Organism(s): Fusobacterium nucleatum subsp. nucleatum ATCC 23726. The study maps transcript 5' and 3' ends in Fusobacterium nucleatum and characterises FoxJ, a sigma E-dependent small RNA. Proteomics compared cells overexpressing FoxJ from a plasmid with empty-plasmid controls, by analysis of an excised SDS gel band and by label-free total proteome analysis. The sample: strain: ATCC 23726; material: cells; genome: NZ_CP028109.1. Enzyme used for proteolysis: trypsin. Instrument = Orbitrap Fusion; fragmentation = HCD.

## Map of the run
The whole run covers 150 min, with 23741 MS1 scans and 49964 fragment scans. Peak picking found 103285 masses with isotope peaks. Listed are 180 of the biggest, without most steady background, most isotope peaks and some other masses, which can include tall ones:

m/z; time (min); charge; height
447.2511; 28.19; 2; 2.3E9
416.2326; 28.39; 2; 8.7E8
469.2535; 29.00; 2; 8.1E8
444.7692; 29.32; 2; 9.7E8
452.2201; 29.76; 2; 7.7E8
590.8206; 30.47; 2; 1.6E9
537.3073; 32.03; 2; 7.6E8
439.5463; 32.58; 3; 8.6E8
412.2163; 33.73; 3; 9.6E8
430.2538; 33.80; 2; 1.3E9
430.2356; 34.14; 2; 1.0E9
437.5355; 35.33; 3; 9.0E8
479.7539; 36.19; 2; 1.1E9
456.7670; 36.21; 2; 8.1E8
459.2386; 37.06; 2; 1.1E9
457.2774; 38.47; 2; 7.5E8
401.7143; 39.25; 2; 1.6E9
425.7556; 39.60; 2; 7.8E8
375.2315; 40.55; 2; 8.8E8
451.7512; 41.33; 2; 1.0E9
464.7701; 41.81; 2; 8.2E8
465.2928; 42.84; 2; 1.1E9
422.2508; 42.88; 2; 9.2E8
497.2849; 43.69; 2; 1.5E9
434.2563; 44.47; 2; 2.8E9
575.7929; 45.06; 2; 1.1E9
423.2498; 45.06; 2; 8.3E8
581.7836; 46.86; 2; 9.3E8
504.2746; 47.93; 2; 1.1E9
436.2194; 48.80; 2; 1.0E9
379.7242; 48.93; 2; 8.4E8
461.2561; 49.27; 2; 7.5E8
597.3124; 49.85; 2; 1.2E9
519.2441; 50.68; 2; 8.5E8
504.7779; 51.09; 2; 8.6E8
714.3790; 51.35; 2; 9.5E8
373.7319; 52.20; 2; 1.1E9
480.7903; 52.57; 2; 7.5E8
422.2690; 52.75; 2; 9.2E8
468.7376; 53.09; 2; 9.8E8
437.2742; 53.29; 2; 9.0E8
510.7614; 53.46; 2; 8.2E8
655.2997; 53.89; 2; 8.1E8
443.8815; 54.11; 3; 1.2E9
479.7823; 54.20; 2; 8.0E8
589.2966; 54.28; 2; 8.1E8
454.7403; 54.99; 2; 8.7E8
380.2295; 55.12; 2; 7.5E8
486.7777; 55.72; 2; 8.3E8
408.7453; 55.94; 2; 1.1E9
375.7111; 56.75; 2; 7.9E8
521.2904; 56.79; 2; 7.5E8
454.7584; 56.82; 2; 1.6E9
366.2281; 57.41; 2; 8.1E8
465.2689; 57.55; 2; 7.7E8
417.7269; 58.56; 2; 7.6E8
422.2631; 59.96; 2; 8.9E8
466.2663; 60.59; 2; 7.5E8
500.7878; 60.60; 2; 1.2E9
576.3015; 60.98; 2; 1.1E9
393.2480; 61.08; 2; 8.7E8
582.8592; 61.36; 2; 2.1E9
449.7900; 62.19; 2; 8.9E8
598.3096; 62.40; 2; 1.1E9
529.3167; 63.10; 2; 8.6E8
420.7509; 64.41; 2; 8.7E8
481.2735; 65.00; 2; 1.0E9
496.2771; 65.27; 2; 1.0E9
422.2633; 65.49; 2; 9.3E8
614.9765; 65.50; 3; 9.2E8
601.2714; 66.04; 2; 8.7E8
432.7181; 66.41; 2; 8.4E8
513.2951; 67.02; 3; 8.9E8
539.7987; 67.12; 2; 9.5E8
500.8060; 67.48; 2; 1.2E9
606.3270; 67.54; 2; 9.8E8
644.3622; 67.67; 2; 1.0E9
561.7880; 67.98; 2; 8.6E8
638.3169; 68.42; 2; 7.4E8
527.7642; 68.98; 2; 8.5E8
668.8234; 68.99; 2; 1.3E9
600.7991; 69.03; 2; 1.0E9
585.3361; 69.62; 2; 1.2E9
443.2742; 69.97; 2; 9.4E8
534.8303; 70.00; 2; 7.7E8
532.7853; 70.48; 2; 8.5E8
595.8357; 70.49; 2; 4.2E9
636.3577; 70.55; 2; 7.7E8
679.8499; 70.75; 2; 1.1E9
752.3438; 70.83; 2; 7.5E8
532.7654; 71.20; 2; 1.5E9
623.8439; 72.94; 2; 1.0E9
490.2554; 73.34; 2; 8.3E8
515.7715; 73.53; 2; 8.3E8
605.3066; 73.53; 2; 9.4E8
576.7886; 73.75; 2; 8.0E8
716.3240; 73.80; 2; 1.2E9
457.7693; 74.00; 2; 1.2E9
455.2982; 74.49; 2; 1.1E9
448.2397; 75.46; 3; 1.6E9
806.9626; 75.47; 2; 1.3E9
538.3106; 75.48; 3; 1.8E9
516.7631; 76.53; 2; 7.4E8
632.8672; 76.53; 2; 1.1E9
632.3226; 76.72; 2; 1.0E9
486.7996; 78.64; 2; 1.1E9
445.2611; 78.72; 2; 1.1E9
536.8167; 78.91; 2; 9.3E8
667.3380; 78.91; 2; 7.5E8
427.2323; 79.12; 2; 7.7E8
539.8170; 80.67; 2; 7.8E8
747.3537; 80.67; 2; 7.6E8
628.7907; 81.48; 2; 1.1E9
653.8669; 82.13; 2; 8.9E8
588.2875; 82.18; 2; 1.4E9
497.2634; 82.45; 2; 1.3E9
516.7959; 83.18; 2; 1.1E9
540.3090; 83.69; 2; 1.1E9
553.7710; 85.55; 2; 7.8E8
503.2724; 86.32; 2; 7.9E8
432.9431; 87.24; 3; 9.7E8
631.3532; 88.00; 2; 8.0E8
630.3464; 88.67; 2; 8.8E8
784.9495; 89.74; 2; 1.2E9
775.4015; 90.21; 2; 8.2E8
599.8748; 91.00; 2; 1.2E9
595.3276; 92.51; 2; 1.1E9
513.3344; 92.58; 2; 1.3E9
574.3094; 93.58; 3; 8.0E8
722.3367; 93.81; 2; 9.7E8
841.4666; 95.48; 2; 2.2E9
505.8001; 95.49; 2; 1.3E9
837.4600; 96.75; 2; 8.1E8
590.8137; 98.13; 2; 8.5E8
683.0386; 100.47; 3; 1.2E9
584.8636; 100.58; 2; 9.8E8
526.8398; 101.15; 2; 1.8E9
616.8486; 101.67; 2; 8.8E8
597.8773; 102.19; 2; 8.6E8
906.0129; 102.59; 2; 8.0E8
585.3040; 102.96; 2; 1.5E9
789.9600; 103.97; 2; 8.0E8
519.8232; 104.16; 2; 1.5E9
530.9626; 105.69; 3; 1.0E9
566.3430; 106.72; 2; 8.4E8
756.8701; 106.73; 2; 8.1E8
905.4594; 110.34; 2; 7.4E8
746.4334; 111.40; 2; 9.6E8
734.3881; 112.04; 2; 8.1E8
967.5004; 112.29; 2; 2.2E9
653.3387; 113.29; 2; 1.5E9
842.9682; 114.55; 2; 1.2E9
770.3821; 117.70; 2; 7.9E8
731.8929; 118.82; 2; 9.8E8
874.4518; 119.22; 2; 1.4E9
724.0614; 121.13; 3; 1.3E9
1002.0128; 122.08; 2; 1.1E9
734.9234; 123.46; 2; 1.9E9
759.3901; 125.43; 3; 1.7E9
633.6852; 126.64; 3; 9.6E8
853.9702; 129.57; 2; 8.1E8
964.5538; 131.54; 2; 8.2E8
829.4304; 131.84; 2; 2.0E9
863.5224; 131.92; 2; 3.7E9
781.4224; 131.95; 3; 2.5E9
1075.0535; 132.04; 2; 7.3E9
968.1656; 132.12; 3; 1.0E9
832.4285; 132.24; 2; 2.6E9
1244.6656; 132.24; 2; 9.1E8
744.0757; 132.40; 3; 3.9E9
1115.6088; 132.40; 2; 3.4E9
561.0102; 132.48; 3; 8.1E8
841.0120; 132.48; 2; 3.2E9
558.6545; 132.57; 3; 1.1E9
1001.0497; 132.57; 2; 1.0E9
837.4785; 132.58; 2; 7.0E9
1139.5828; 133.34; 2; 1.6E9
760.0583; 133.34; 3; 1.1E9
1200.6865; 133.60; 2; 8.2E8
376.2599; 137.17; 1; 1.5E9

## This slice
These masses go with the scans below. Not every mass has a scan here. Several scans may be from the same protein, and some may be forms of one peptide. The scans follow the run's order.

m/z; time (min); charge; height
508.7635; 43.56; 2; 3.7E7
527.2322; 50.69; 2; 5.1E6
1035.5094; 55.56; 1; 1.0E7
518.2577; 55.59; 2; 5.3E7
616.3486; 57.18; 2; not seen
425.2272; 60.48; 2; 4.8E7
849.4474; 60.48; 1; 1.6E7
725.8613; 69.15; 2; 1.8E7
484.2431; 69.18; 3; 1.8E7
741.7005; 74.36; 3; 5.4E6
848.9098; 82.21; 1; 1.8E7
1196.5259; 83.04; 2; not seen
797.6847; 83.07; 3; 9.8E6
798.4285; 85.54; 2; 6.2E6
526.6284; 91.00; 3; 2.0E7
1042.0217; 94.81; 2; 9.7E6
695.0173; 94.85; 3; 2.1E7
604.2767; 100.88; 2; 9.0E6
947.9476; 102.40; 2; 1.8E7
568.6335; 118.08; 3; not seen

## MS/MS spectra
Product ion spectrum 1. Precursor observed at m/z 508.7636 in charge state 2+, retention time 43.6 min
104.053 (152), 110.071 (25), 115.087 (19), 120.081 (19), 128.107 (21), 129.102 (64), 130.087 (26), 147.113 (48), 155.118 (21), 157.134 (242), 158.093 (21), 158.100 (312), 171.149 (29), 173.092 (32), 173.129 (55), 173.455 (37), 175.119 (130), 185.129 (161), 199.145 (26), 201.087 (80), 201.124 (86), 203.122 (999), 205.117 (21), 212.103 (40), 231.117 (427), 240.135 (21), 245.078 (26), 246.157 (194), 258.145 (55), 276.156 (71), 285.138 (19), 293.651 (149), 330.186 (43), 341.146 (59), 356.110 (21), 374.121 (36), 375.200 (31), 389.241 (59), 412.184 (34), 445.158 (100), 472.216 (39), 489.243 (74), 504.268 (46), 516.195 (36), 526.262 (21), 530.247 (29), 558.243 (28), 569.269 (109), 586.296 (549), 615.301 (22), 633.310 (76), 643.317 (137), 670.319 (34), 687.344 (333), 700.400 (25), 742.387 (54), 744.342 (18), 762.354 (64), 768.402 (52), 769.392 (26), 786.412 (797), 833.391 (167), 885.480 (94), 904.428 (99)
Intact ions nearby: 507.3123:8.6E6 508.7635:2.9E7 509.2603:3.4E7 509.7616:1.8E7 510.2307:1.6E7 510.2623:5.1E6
Best match: MVVTPNEAR
Estimated confidence: 0.99
Close rivals: n/a
Protein: a variant or close relative of 5-oxoprolinase subunit A (pxpA, Q8RG75)
Annotated peaks:
imm. M 104.053
y(1)-NH3 158.093
internal VV-CO 171.149
internal EA-CO 173.092
internal VT-CO 173.129
y(1) 175.119
internal VV 199.145
internal EA 201.087
internal VT 201.124
a(2) 203.122
internal PN 212.103
b(2) 231.117
y(2) 246.157
y(5)-NH3++ 285.138
y(5)++ 293.651
b(3) 330.186
internal PNE 341.146
y(3) 375.200
internal PNEA 412.184
y(4)-NH3 472.216
y(4) 489.243
y(5)-NH3 569.269
y(5) 586.296
y(6)-NH3 670.319
y(6) 687.344
y(7)-H2O 768.402
y(7)-NH3 769.392
y(7) 786.412
y(8) 885.480
Apparently also in the isolation window: LAAEEDIEK, 2+, precursor 509.26. Ions: y(1) 147.113, b(2) 185.129, y(2) 276.156, y(3) 389.241, y(4) 504.268, y(5) 633.310, y(6) 762.354, y(7) 833.391, y(8) 904.428

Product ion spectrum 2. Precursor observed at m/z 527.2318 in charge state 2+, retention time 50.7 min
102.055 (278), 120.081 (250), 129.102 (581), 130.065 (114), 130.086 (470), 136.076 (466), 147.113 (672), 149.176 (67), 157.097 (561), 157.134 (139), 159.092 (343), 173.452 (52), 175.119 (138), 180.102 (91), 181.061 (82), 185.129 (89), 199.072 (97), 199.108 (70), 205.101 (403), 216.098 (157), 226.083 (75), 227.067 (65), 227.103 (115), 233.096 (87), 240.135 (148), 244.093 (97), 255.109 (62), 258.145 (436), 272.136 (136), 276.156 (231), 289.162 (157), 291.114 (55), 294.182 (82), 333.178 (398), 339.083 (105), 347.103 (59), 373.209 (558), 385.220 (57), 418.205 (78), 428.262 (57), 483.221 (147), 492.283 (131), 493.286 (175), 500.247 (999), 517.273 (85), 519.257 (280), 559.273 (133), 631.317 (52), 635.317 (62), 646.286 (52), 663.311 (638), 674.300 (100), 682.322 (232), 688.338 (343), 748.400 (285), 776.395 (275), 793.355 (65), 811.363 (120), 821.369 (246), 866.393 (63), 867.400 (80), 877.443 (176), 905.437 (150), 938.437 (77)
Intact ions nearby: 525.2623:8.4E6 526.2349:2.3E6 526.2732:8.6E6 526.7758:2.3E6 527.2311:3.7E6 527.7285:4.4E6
Best match: TMFDGEPEK
Estimated confidence: 0.99
Close rivals: n/a
Protein: SnoaL-like polyketide cyclase (HMPREF0397_0535, D5RBF0)
Annotated peaks:
imm. E 102.055
imm. F 120.081
y(1)-H2O 129.102
y(1)-NH3 130.086
y(1) 147.113
a(2) 205.101
b(2) 233.096
y(2)-H2O 258.145
y(2) 276.156
y(3) 373.209
y(5) 559.273
y(6) 674.300
y(7) 821.369
Apparently also in the isolation window: NEEYWGEK, 2+, precursor 527.73. Ions: b(2) 244.093, y(3) 333.178, y(4) 519.257, y(5) 682.322, y(6) 811.363

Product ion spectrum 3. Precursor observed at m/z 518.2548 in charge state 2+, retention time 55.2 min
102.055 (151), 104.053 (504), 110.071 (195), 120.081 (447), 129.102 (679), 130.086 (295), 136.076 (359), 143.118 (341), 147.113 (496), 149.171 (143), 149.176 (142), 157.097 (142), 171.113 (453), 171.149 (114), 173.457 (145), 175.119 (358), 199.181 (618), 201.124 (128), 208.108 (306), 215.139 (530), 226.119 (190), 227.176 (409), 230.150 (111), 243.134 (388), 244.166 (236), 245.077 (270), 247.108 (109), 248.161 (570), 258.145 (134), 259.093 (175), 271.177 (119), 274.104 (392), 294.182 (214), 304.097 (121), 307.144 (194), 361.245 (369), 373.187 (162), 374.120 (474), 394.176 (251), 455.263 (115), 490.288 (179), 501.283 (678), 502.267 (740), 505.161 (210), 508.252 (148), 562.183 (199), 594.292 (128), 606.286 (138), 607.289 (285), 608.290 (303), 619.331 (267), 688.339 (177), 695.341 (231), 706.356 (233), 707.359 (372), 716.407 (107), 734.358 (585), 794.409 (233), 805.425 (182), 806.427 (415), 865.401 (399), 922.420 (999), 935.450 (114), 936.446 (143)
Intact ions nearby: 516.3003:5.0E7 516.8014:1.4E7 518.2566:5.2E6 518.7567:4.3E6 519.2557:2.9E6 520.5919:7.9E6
Best match: LGMDEEITK
Estimated confidence: 0.99
Close rivals: n/a
Protein: a variant or close relative of 5-oxoprolinase subunit A (pxpA, Q8RG75)
Annotated peaks:
imm. E 102.055
imm. M 104.053
y(1)-H2O 129.102
y(1)-NH3 130.086
a(2) 143.118
y(1) 147.113
b(2) 171.113
y(2)-H2O 230.150
y(2) 248.161
internal GMD 304.097
y(3) 361.245
internal DEE 374.120
y(4) 490.288
internal MDEE 505.161
y(5) 619.331
y(6) 734.358
y(7) 865.401
y(8) 922.420
Apparently also in the isolation window: IEVTSLSC(+57.02)K, 2+, precursor 518.77. Ions: b(2) 243.134, y(2) 307.144, y(3) 394.176, y(5) 594.292, y(6) 695.341, y(7) 794.409

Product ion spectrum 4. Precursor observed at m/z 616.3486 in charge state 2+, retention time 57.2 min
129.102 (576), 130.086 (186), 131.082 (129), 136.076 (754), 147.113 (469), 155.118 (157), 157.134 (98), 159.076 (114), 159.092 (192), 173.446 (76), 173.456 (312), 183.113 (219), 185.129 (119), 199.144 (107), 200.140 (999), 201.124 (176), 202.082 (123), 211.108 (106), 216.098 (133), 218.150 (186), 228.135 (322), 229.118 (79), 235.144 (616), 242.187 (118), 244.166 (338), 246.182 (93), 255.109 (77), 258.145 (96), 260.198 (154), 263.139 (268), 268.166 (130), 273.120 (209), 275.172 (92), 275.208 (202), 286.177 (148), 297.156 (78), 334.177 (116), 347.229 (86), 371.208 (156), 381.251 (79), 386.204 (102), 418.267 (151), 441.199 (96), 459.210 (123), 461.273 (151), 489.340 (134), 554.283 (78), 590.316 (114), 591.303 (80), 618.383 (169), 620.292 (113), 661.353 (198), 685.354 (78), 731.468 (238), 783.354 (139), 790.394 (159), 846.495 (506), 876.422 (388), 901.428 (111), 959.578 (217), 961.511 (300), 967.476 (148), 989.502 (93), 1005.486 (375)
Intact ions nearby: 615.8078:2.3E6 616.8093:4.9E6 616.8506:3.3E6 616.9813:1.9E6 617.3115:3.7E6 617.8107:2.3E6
Best match: ASNLDIETLKK
Estimated confidence: 0.99
Close rivals: n/a
Protein: Uncharacterized protein (HMPREF0397_0901, D5RCG6)
Annotated peaks:
y(1)-H2O 129.102
y(1)-NH3 130.086
a(2) 131.082
y(1) 147.113
b(2) 159.076
b(3)-H2O 255.109
b(3) 273.120
y(2) 275.208
b(4) 386.204
internal DIET 459.210
y(4) 489.340
y(5) 618.383
y(6) 731.468
y(7) 846.495
y(8) 959.578
Apparently also in the isolation window: NLSQEAENSLK, 2+, precursor 616.81. Ions: b(2) 228.135, y(2) 260.198, y(3) 347.229, y(4) 461.273, y(5) 590.316, y(6) 661.353, y(7) 790.394, y(9) 1005.486

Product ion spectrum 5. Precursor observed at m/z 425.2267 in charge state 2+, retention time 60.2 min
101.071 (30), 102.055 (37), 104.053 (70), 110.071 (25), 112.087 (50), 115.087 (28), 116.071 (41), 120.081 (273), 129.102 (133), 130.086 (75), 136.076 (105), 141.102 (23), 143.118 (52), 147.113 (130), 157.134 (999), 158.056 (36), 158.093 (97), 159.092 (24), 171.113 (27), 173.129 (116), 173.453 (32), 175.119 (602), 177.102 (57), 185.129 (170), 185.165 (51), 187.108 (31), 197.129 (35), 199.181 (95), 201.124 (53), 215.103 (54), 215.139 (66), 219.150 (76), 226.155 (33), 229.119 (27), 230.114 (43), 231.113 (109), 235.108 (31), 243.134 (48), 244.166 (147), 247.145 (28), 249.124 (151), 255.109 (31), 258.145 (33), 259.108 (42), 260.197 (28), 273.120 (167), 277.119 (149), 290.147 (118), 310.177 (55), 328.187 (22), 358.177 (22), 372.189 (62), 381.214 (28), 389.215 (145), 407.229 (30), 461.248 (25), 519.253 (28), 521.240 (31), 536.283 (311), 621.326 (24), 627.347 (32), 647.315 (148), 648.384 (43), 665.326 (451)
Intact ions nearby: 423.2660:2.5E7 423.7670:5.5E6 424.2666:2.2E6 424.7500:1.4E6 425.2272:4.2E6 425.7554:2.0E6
Best match: AIEFVDR
Estimated confidence: 0.99
Close rivals: n/a
Protein: 5-oxoprolinase subunit A (pxpA, Q8RG75)
Annotated peaks:
imm. E 102.055
imm. R-NH3 112.087
imm. F 120.081
a(2) 157.134
y(1)-NH3 158.093
y(1) 175.119
b(2) 185.129
internal VD-CO 187.108
internal VD 215.103
internal IE-CO 215.139
internal FV-CO 219.150
internal IE 243.134
internal FV 247.145
internal EF-CO 249.124
internal EF-H2O 259.108
y(2)-NH3 273.120
internal EF 277.119
y(2) 290.147
y(3)-NH3 372.189
y(3) 389.215
y(4)-NH3 519.253
y(4) 536.283
y(5)-H2O 647.315
y(5) 665.326

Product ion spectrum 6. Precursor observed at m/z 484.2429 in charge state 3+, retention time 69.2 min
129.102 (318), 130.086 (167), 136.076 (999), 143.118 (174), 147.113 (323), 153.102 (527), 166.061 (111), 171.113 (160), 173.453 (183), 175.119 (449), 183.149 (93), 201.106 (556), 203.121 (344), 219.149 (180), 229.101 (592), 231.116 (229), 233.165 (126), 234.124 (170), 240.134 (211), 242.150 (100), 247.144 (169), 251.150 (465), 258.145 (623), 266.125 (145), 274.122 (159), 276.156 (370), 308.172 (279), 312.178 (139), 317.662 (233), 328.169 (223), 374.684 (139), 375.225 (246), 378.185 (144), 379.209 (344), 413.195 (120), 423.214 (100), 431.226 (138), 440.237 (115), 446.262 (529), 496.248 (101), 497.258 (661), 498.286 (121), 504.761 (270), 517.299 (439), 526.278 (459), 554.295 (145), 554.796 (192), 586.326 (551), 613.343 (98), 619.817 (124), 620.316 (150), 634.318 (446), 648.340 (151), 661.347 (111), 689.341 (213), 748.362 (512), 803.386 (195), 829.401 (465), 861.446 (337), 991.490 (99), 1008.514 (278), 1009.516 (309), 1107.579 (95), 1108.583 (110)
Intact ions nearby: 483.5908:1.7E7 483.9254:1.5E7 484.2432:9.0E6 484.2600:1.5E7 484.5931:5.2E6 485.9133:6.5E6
Best match: LHGAFYNMAAVEK
Estimated confidence: 0.99
Close rivals: n/a
Protein: 5-oxoprolinase subunit A (pxpA, Q8RG75)
Annotated peaks:
y(1)-H2O 129.102
y(1)-NH3 130.086
imm. Y 136.076
y(1) 147.113
internal AAV 242.150
b(2) 251.150
y(2)-H2O 258.145
internal HGA 266.125
internal MAA 274.122
y(2) 276.156
b(3) 308.172
y(3) 375.225
b(4) 379.209
internal HGAF 413.195
y(4) 446.262
a(5) 498.286
y(5) 517.299
b(5) 526.278
y(6) 648.340
a(6) 661.347
b(6) 689.341
b(7) 803.386
Apparently also in the isolation window: IPMVFLNHGQHR, 3+, precursor 483.59. Ions: y(1) 175.119, y(2) 312.178, y(3) 440.237, y(4) 497.258, y(5) 634.318, y(6) 748.362, y(7) 861.446, y(8) 1008.514, y(9) 1107.579

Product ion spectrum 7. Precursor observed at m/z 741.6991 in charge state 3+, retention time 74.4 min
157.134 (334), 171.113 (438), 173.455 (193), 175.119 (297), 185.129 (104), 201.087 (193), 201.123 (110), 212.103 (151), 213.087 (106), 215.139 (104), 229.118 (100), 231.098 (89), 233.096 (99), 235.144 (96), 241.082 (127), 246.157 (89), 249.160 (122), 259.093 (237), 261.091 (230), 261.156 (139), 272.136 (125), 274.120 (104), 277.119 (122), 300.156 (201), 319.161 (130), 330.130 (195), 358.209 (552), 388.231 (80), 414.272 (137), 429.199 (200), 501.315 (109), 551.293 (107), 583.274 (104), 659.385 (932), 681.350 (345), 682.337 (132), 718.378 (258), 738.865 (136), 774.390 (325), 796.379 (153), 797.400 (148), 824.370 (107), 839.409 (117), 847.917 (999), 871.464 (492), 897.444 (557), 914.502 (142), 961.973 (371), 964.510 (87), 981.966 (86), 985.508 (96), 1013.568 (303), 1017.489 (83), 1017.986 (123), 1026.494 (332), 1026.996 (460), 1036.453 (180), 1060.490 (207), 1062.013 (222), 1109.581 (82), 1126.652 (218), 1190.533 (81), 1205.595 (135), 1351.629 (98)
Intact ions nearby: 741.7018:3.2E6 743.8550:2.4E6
Best match: VAEEVFADRGYNPDGTLVNR selected as M+1
Estimated confidence: 0.99
Close rivals: n/a
Protein: 5-oxoprolinase subunit A (pxpA, Q8RG75)
Annotated peaks:
b(2) 171.113
y(1) 175.119
internal AE 201.087
internal EV-CO 201.123
internal NP 212.103
internal PD 213.087
internal TL 215.139
internal EV 229.118
internal EE-CO 231.098
internal EE-H2O 241.082
internal EE 259.093
y(2)-NH3 272.136
b(3) 300.156
internal AEE 330.130
y(3) 388.231
b(4) 429.199
y(4) 501.315
y(6) 659.385
y(12)++ 681.350
y(13)++ 738.865
y(14)++ 774.390
y(15)-NH3++ 839.409
y(15)++ 847.917
y(8) 871.464
y(16)++ 897.444
y(17)++ 961.973
y(9) 985.508
y(18)-NH3++ 1017.986
y(18)++ 1026.494
y(18)++ isotope 1026.996
y(19)++ 1062.013
y(11) 1205.595
b(12) 1351.629

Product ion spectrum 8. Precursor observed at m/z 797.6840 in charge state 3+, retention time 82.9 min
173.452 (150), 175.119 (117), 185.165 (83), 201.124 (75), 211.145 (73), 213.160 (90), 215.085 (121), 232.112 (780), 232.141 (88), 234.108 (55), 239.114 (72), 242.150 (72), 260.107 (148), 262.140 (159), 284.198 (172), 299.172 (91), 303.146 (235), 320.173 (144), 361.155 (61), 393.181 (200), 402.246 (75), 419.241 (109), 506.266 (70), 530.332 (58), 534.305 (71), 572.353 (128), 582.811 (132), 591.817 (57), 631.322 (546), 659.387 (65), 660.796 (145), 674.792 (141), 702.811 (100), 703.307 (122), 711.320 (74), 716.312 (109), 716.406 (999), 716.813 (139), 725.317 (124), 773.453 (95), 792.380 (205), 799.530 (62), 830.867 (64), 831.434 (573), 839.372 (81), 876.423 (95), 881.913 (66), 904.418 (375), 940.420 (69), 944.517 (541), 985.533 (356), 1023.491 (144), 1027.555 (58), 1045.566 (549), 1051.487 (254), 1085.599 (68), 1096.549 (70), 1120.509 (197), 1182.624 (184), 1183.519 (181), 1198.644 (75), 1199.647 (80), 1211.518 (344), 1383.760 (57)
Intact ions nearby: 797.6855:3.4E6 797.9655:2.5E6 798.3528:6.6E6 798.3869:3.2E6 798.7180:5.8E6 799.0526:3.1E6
Best match: C(+57.02)VTSVNC(+57.02)AC(+57.02)GWHAGDPLIMDK
Estimated confidence: 0.90
Close rivals: n/a
Protein: 5-oxoprolinase subunit A (pxpA, Q8RG75)
Annotated peaks:
a(2) 232.112
b(2) 260.107
y(2) 262.140
b(3) 361.155
y(3) 393.181
y(4) 506.266
y(19)+++ 711.320
y(6) 716.406
y(7) 831.434
y(10) 1096.549

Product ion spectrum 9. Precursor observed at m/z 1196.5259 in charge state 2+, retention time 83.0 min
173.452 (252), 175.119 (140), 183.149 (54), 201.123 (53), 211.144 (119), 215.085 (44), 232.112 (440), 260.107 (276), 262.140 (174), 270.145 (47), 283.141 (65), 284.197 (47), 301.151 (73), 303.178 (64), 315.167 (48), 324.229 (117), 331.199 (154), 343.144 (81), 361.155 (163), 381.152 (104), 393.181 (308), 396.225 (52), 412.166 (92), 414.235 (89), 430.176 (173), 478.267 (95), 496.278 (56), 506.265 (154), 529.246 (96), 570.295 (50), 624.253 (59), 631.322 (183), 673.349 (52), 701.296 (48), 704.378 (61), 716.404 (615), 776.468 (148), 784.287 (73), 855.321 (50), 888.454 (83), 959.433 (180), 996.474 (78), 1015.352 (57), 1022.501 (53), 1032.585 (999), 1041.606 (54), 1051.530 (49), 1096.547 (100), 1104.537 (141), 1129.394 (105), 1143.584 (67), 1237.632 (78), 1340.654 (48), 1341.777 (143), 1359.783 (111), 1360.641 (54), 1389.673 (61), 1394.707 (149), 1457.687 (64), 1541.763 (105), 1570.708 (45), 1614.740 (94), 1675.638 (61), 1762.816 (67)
Best match: C(+57.02)VTSVNC(+57.02)AC(+57.02)GWHAGDPLIMDK selected as M+1
Estimated confidence: 0.90
Close rivals: n/a
Protein: 5-oxoprolinase subunit A (pxpA, Q8RG75)
Annotated peaks:
a(2) 232.112
b(2) 260.107
y(2) 262.140
internal SVN-H2O 283.141
internal SVN 301.151
internal PLI 324.229
b(3)-H2O 343.144
b(3) 361.155
internal HAGD 381.152
y(3) 393.181
b(4)-H2O 430.176
y(4) 506.265
b(5)-H2O 529.246
internal PLIMD 570.295
y(6) 716.404
y(8) 888.454
y(10) 1096.547
y(14) 1570.708
b(15) 1675.638

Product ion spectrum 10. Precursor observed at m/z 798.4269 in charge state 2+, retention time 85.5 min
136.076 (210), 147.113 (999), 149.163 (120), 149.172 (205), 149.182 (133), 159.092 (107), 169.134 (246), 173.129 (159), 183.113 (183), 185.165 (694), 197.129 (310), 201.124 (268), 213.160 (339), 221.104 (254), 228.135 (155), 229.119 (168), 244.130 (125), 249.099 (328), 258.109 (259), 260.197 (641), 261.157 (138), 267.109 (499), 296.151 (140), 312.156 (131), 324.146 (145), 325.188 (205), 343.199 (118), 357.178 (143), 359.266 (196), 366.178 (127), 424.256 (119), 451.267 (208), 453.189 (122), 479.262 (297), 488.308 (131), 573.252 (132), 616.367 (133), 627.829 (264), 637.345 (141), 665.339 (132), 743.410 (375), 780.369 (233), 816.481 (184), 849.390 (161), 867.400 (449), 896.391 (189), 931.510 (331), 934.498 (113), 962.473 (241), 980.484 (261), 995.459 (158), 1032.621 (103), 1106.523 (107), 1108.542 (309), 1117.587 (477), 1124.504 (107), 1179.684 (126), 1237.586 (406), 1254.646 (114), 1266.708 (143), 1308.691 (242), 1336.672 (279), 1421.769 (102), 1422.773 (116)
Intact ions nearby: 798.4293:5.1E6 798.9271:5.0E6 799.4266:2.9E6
Best match: IVEHWDSIQEVIK
Estimated confidence: 0.99
Close rivals: n/a
Protein: SnoaL-like polyketide cyclase (HMPREF0397_0535, D5RBF0)
Annotated peaks:
y(1) 147.113
imm. W 159.092
internal SI-CO 173.129
internal SI-H2O 183.113
a(2) 185.165
internal SI 201.124
b(2) 213.160
internal VE 229.119
internal EH-H2O 249.099
internal QE 258.109
y(2) 260.197
internal EH 267.109
internal HW-CO 296.151
internal HW 324.146
internal QEV 357.178
y(3) 359.266
internal VEH 366.178
a(4) 451.267
internal EHW 453.189
b(4) 479.262
y(4) 488.308
y(5) 616.367
y(10)++ 627.829
a(5) 637.345
b(5) 665.339
b(6) 780.369
y(7) 816.481
b(7)-H2O 849.390
b(7) 867.400
y(8) 931.510
b(8)-H2O 962.473
b(8) 980.484
b(9) 1108.542
y(9) 1117.587
b(10) 1237.586
y(10) 1254.646

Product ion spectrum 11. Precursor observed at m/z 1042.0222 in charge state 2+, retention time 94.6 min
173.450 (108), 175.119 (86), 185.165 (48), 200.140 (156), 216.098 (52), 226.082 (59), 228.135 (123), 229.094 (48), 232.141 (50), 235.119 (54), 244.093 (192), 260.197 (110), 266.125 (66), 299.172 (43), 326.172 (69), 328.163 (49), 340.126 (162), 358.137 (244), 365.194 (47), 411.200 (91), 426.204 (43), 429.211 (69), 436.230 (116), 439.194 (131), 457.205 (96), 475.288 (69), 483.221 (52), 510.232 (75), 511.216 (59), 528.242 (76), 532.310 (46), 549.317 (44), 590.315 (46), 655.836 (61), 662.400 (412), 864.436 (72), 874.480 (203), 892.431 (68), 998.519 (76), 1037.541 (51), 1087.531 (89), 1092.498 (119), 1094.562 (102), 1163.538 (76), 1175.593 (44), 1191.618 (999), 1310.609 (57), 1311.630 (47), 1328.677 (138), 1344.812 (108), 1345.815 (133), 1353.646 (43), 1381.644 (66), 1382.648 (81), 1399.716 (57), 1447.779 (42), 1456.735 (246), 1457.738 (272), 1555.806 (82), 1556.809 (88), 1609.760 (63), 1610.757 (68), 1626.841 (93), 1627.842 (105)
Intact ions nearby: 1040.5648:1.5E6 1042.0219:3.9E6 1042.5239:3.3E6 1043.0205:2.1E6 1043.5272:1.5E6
Best match: ENNVAVGAHPGYPDLLGFGR
Estimated confidence: 0.99
Close rivals: n/a
Protein: 5-oxoprolinase subunit A (pxpA, Q8RG75)
Annotated peaks:
y(1) 175.119
a(2) 216.098
b(2)-H2O 226.082
internal AVG 228.135
internal NN 229.094
y(2) 232.141
internal HP 235.119
b(2) 244.093
internal GAH 266.125
internal AVGA 299.172
internal PDL 326.172
internal NNV 328.163
b(3)-H2O 340.126
b(3) 358.137
internal VGAH 365.194
a(4) 429.211
y(4) 436.230
b(4)-H2O 439.194
b(4) 457.205
b(5)-H2O 510.232
b(5)-NH3 511.216
b(5) 528.242
y(5) 549.317
y(12)-H2O++ 655.836
y(6) 662.400
a(9) 864.436
y(8) 874.480
b(9) 892.431
y(9) 1037.541
y(10) 1094.562
y(11) 1191.618
y(12) 1328.677
y(13) 1399.716
y(14) 1456.735
y(14) isotope 1457.738
y(15) 1555.806
y(15) isotope 1556.809
y(16) 1626.841
y(16) isotope 1627.842
Apparently also in the isolation window: YGITREEQDAFALDSQLK, 2+, precursor 1042.52. Ions: y(2) 260.197, y(4) 475.288, y(5) 590.315, b(9) 1092.498, b(10) 1163.538, b(11) 1310.609, b(12) 1381.644, b(14) 1609.760

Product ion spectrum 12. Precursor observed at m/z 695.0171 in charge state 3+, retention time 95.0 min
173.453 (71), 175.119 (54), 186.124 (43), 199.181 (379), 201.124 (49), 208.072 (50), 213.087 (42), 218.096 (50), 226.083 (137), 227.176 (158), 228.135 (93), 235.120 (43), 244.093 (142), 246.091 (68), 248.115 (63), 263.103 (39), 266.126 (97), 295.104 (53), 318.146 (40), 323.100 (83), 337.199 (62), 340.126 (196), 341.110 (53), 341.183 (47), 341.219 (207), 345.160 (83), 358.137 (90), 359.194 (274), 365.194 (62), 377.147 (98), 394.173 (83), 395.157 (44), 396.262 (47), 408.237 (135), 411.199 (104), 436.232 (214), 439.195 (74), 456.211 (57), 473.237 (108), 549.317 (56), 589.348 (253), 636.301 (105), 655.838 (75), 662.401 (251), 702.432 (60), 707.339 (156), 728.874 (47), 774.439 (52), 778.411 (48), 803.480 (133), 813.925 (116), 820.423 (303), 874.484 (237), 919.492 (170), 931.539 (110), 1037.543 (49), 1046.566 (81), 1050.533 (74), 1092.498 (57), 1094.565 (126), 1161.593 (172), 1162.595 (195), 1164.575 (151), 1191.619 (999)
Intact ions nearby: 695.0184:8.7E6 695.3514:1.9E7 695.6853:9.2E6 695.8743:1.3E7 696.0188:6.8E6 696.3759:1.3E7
Same neutral mass as scan 11, in a different charge state and at about the same time. Recurring here: that scan's y(1), y(4), y(5), y(6), y(8), y(9), y(10) and y(11).
Best match: ENNVAVGAHPGYPDLLGFGR
Estimated confidence: 0.99
Close rivals: n/a
Protein: 5-oxoprolinase subunit A (pxpA, Q8RG75)
Annotated peaks:
y(1) 175.119
b(2)-H2O 226.083
internal AVG 228.135
b(2) 244.093
internal GAH 266.126
internal PGY 318.146
b(3)-H2O 340.126
b(3)-NH3 341.110
b(3) 358.137
internal VGAH 365.194
y(4) 436.232
b(4)-H2O 439.195
y(5) 549.317
y(12)-H2O++ 655.838
y(6) 662.401
y(14)++ 728.874
y(15)++ 778.411
y(16)++ 813.925
y(8) 874.484
y(9) 1037.543
y(10) 1094.565
y(11) 1191.619
Apparently also in the isolation window: LLNMVLAYNPDK, 2+, precursor 695.87. Ions: b(2) 227.176, b(3) 341.219, y(3) 359.194, y(4) 473.237, y(5) 636.301, y(6) 707.339, y(7) 820.423, y(8) 919.492, y(9) 1050.533, y(10) 1164.575

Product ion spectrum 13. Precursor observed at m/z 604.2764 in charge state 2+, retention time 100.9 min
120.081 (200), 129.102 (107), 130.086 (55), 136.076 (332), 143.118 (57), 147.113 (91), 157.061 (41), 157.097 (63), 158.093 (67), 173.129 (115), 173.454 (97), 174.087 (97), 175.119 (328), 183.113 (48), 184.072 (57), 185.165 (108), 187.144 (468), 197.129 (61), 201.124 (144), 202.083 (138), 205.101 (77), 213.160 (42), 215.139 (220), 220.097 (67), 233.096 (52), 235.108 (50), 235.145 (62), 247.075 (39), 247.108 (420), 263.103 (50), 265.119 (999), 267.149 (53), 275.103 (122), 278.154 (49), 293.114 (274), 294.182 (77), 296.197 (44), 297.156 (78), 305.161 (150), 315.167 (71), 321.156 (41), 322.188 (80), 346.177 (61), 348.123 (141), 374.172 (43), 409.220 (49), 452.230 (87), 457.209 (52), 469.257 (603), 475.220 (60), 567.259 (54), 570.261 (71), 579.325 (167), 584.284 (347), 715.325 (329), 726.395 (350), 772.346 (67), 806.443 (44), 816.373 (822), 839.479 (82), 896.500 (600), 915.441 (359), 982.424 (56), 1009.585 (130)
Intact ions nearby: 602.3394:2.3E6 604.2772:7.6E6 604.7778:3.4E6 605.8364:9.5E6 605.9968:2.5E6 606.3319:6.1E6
Best match: EYVTMDFFR
Estimated confidence: 0.99
Close rivals: n/a
Protein: SnoaL-like polyketide cyclase (HMPREF0397_0535, D5RBF0)
Annotated peaks:
imm. F 120.081
imm. Y 136.076
y(1)-NH3 158.093
internal VT-CO 173.129
y(1) 175.119
internal VT-H2O 183.113
internal VT 201.124
internal TM-CO 205.101
internal TM 233.096
internal DF-CO 235.108
internal MD 247.075
internal DF 263.103
a(2) 265.119
b(2)-H2O 275.103
b(2) 293.114
y(2)-NH3 305.161
y(2) 322.188
internal TMD 348.123
b(3)-H2O 374.172
y(3)-NH3 452.230
y(3) 469.257
b(4)-H2O 475.220
y(4)-NH3 567.259
y(4) 584.284
y(5) 715.325
y(6) 816.373
y(7) 915.441

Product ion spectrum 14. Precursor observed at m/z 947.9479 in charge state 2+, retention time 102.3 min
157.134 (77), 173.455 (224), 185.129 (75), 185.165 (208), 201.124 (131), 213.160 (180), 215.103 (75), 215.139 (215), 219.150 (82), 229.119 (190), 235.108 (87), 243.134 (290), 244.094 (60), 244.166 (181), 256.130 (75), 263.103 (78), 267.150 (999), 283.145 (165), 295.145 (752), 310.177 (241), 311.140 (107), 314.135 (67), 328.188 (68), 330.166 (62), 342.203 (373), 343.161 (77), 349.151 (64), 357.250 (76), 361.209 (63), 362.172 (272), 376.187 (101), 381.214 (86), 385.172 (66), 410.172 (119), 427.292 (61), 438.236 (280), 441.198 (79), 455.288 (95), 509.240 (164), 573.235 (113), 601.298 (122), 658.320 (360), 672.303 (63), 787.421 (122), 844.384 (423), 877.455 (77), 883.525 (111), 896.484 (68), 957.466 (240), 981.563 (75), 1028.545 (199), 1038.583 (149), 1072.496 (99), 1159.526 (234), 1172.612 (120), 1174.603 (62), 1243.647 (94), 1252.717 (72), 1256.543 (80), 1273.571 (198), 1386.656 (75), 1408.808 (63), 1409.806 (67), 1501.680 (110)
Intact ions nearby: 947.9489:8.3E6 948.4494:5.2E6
Best match: FFVDLNSDIGEGYGAYK
Estimated confidence: 0.99
Close rivals: n/a
Protein: 5-oxoprolinase subunit A (pxpA, Q8RG75)
Annotated peaks:
internal DL-CO 201.124
internal VD 215.103
internal DL 229.119
internal AY 235.108
internal GEG 244.094
a(2) 267.150
b(2) 295.145
y(2) 310.177
internal VDL 328.188
internal DLN 343.161
internal GYGA 349.151
internal FVD 362.172
y(3) 381.214
y(4) 438.236
b(4) 509.240
y(5) 601.298
y(6) 658.320
y(8) 844.384
y(9) 957.466
y(10) 1072.496
y(11) 1159.526
y(12)-NH3 1256.543
y(12) 1273.571
y(13) 1386.656
y(14) 1501.680

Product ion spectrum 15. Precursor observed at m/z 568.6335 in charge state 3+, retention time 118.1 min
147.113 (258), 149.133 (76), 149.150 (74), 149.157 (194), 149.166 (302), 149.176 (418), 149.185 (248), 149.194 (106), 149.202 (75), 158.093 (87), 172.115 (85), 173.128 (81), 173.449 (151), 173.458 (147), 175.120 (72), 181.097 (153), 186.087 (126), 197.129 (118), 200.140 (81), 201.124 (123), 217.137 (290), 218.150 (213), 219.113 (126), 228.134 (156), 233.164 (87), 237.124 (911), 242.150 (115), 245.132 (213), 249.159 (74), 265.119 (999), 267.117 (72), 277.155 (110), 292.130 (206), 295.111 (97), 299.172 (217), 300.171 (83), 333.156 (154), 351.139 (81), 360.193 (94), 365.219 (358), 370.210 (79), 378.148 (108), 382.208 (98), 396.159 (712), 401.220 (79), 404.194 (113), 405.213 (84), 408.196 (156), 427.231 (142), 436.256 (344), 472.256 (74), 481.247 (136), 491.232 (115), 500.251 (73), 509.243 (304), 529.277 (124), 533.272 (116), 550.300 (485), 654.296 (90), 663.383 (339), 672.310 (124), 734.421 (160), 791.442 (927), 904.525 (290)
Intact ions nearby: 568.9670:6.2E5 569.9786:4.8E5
Best match: TYMLYQLGALNAFAK
Estimated confidence: 0.99
Close rivals: n/a
Protein: a variant or close relative of 5-oxoprolinase subunit A (pxpA, Q8RG75)
Annotated peaks:
y(1) 147.113
internal NA-CO 158.093
internal NA 186.087
y(2)-H2O 200.140
y(2)-NH3 201.124
internal ML-CO 217.137
y(2) 218.150
internal AF 219.113
internal LN 228.134
a(2) 237.124
internal QL 242.150
internal ML 245.132
internal LY-CO 249.159
b(2) 265.119
internal YM-CO 267.117
internal LY 277.155
internal YQ 292.130
internal YM 295.111
internal QLG 299.172
internal NAF 333.156
y(3) 365.219
internal QLGA 370.210
b(3)-H2O 378.148
b(3) 396.159
internal NAFA 404.194
internal LYQ 405.213
internal YML 408.196
y(4) 436.256
a(4) 481.247
b(4)-H2O 491.232
b(4) 509.243
y(5)-NH3 533.272
y(5) 550.300
b(5)-H2O 654.296
y(6) 663.383
b(5) 672.310
y(7) 734.421
y(8) 791.442
y(9) 904.525

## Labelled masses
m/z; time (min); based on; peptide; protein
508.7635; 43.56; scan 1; MVVTPNEAR; a variant or close relative of pxpA
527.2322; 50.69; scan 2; TMFDGEPEK; SnoaL-like polyketide cyclase (D5RBF0)
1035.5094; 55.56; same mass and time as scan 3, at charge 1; LGMDEEITK; a variant or close relative of pxpA
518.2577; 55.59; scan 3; LGMDEEITK; a variant or close relative of pxpA
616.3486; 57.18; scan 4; ASNLDIETLKK; Uncharacterized protein (D5RCG6)
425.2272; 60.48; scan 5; AIEFVDR; pxpA
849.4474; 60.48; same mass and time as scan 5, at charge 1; AIEFVDR; pxpA
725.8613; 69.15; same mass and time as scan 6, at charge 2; LHGAFYNMAAVEK; pxpA
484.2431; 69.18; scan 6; LHGAFYNMAAVEK; pxpA
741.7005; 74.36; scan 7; VAEEVFADRGYNPDGTLVNR selected as M+1; pxpA
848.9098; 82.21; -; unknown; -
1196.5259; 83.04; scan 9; C(+57.02)VTSVNC(+57.02)AC(+57.02)GWHAGDPLIMDK selected as M+1; pxpA
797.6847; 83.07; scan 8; C(+57.02)VTSVNC(+57.02)AC(+57.02)GWHAGDPLIMDK; pxpA
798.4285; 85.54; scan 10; IVEHWDSIQEVIK; SnoaL-like polyketide cyclase (D5RBF0)
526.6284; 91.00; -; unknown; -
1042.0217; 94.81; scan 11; ENNVAVGAHPGYPDLLGFGR; pxpA
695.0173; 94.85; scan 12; ENNVAVGAHPGYPDLLGFGR; pxpA
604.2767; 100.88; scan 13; EYVTMDFFR; SnoaL-like polyketide cyclase (D5RBF0)
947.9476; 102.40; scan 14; FFVDLNSDIGEGYGAYK; pxpA
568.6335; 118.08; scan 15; TYMLYQLGALNAFAK; a variant or close relative of pxpA

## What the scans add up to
- Scans 1, 3, 5, 6, 7, 8, 9, 11, 12, 14 and 15: 9 peptides of 5-oxoprolinase subunit A (pxpA, Q8RG75) or of its close relatives.
- Scans 2, 10 and 13: 3 peptides of SnoaL-like polyketide cyclase (HMPREF0397_0535, D5RBF0). These scans cover residues 18-26, 93-101 and 108-120 of its 129 residues.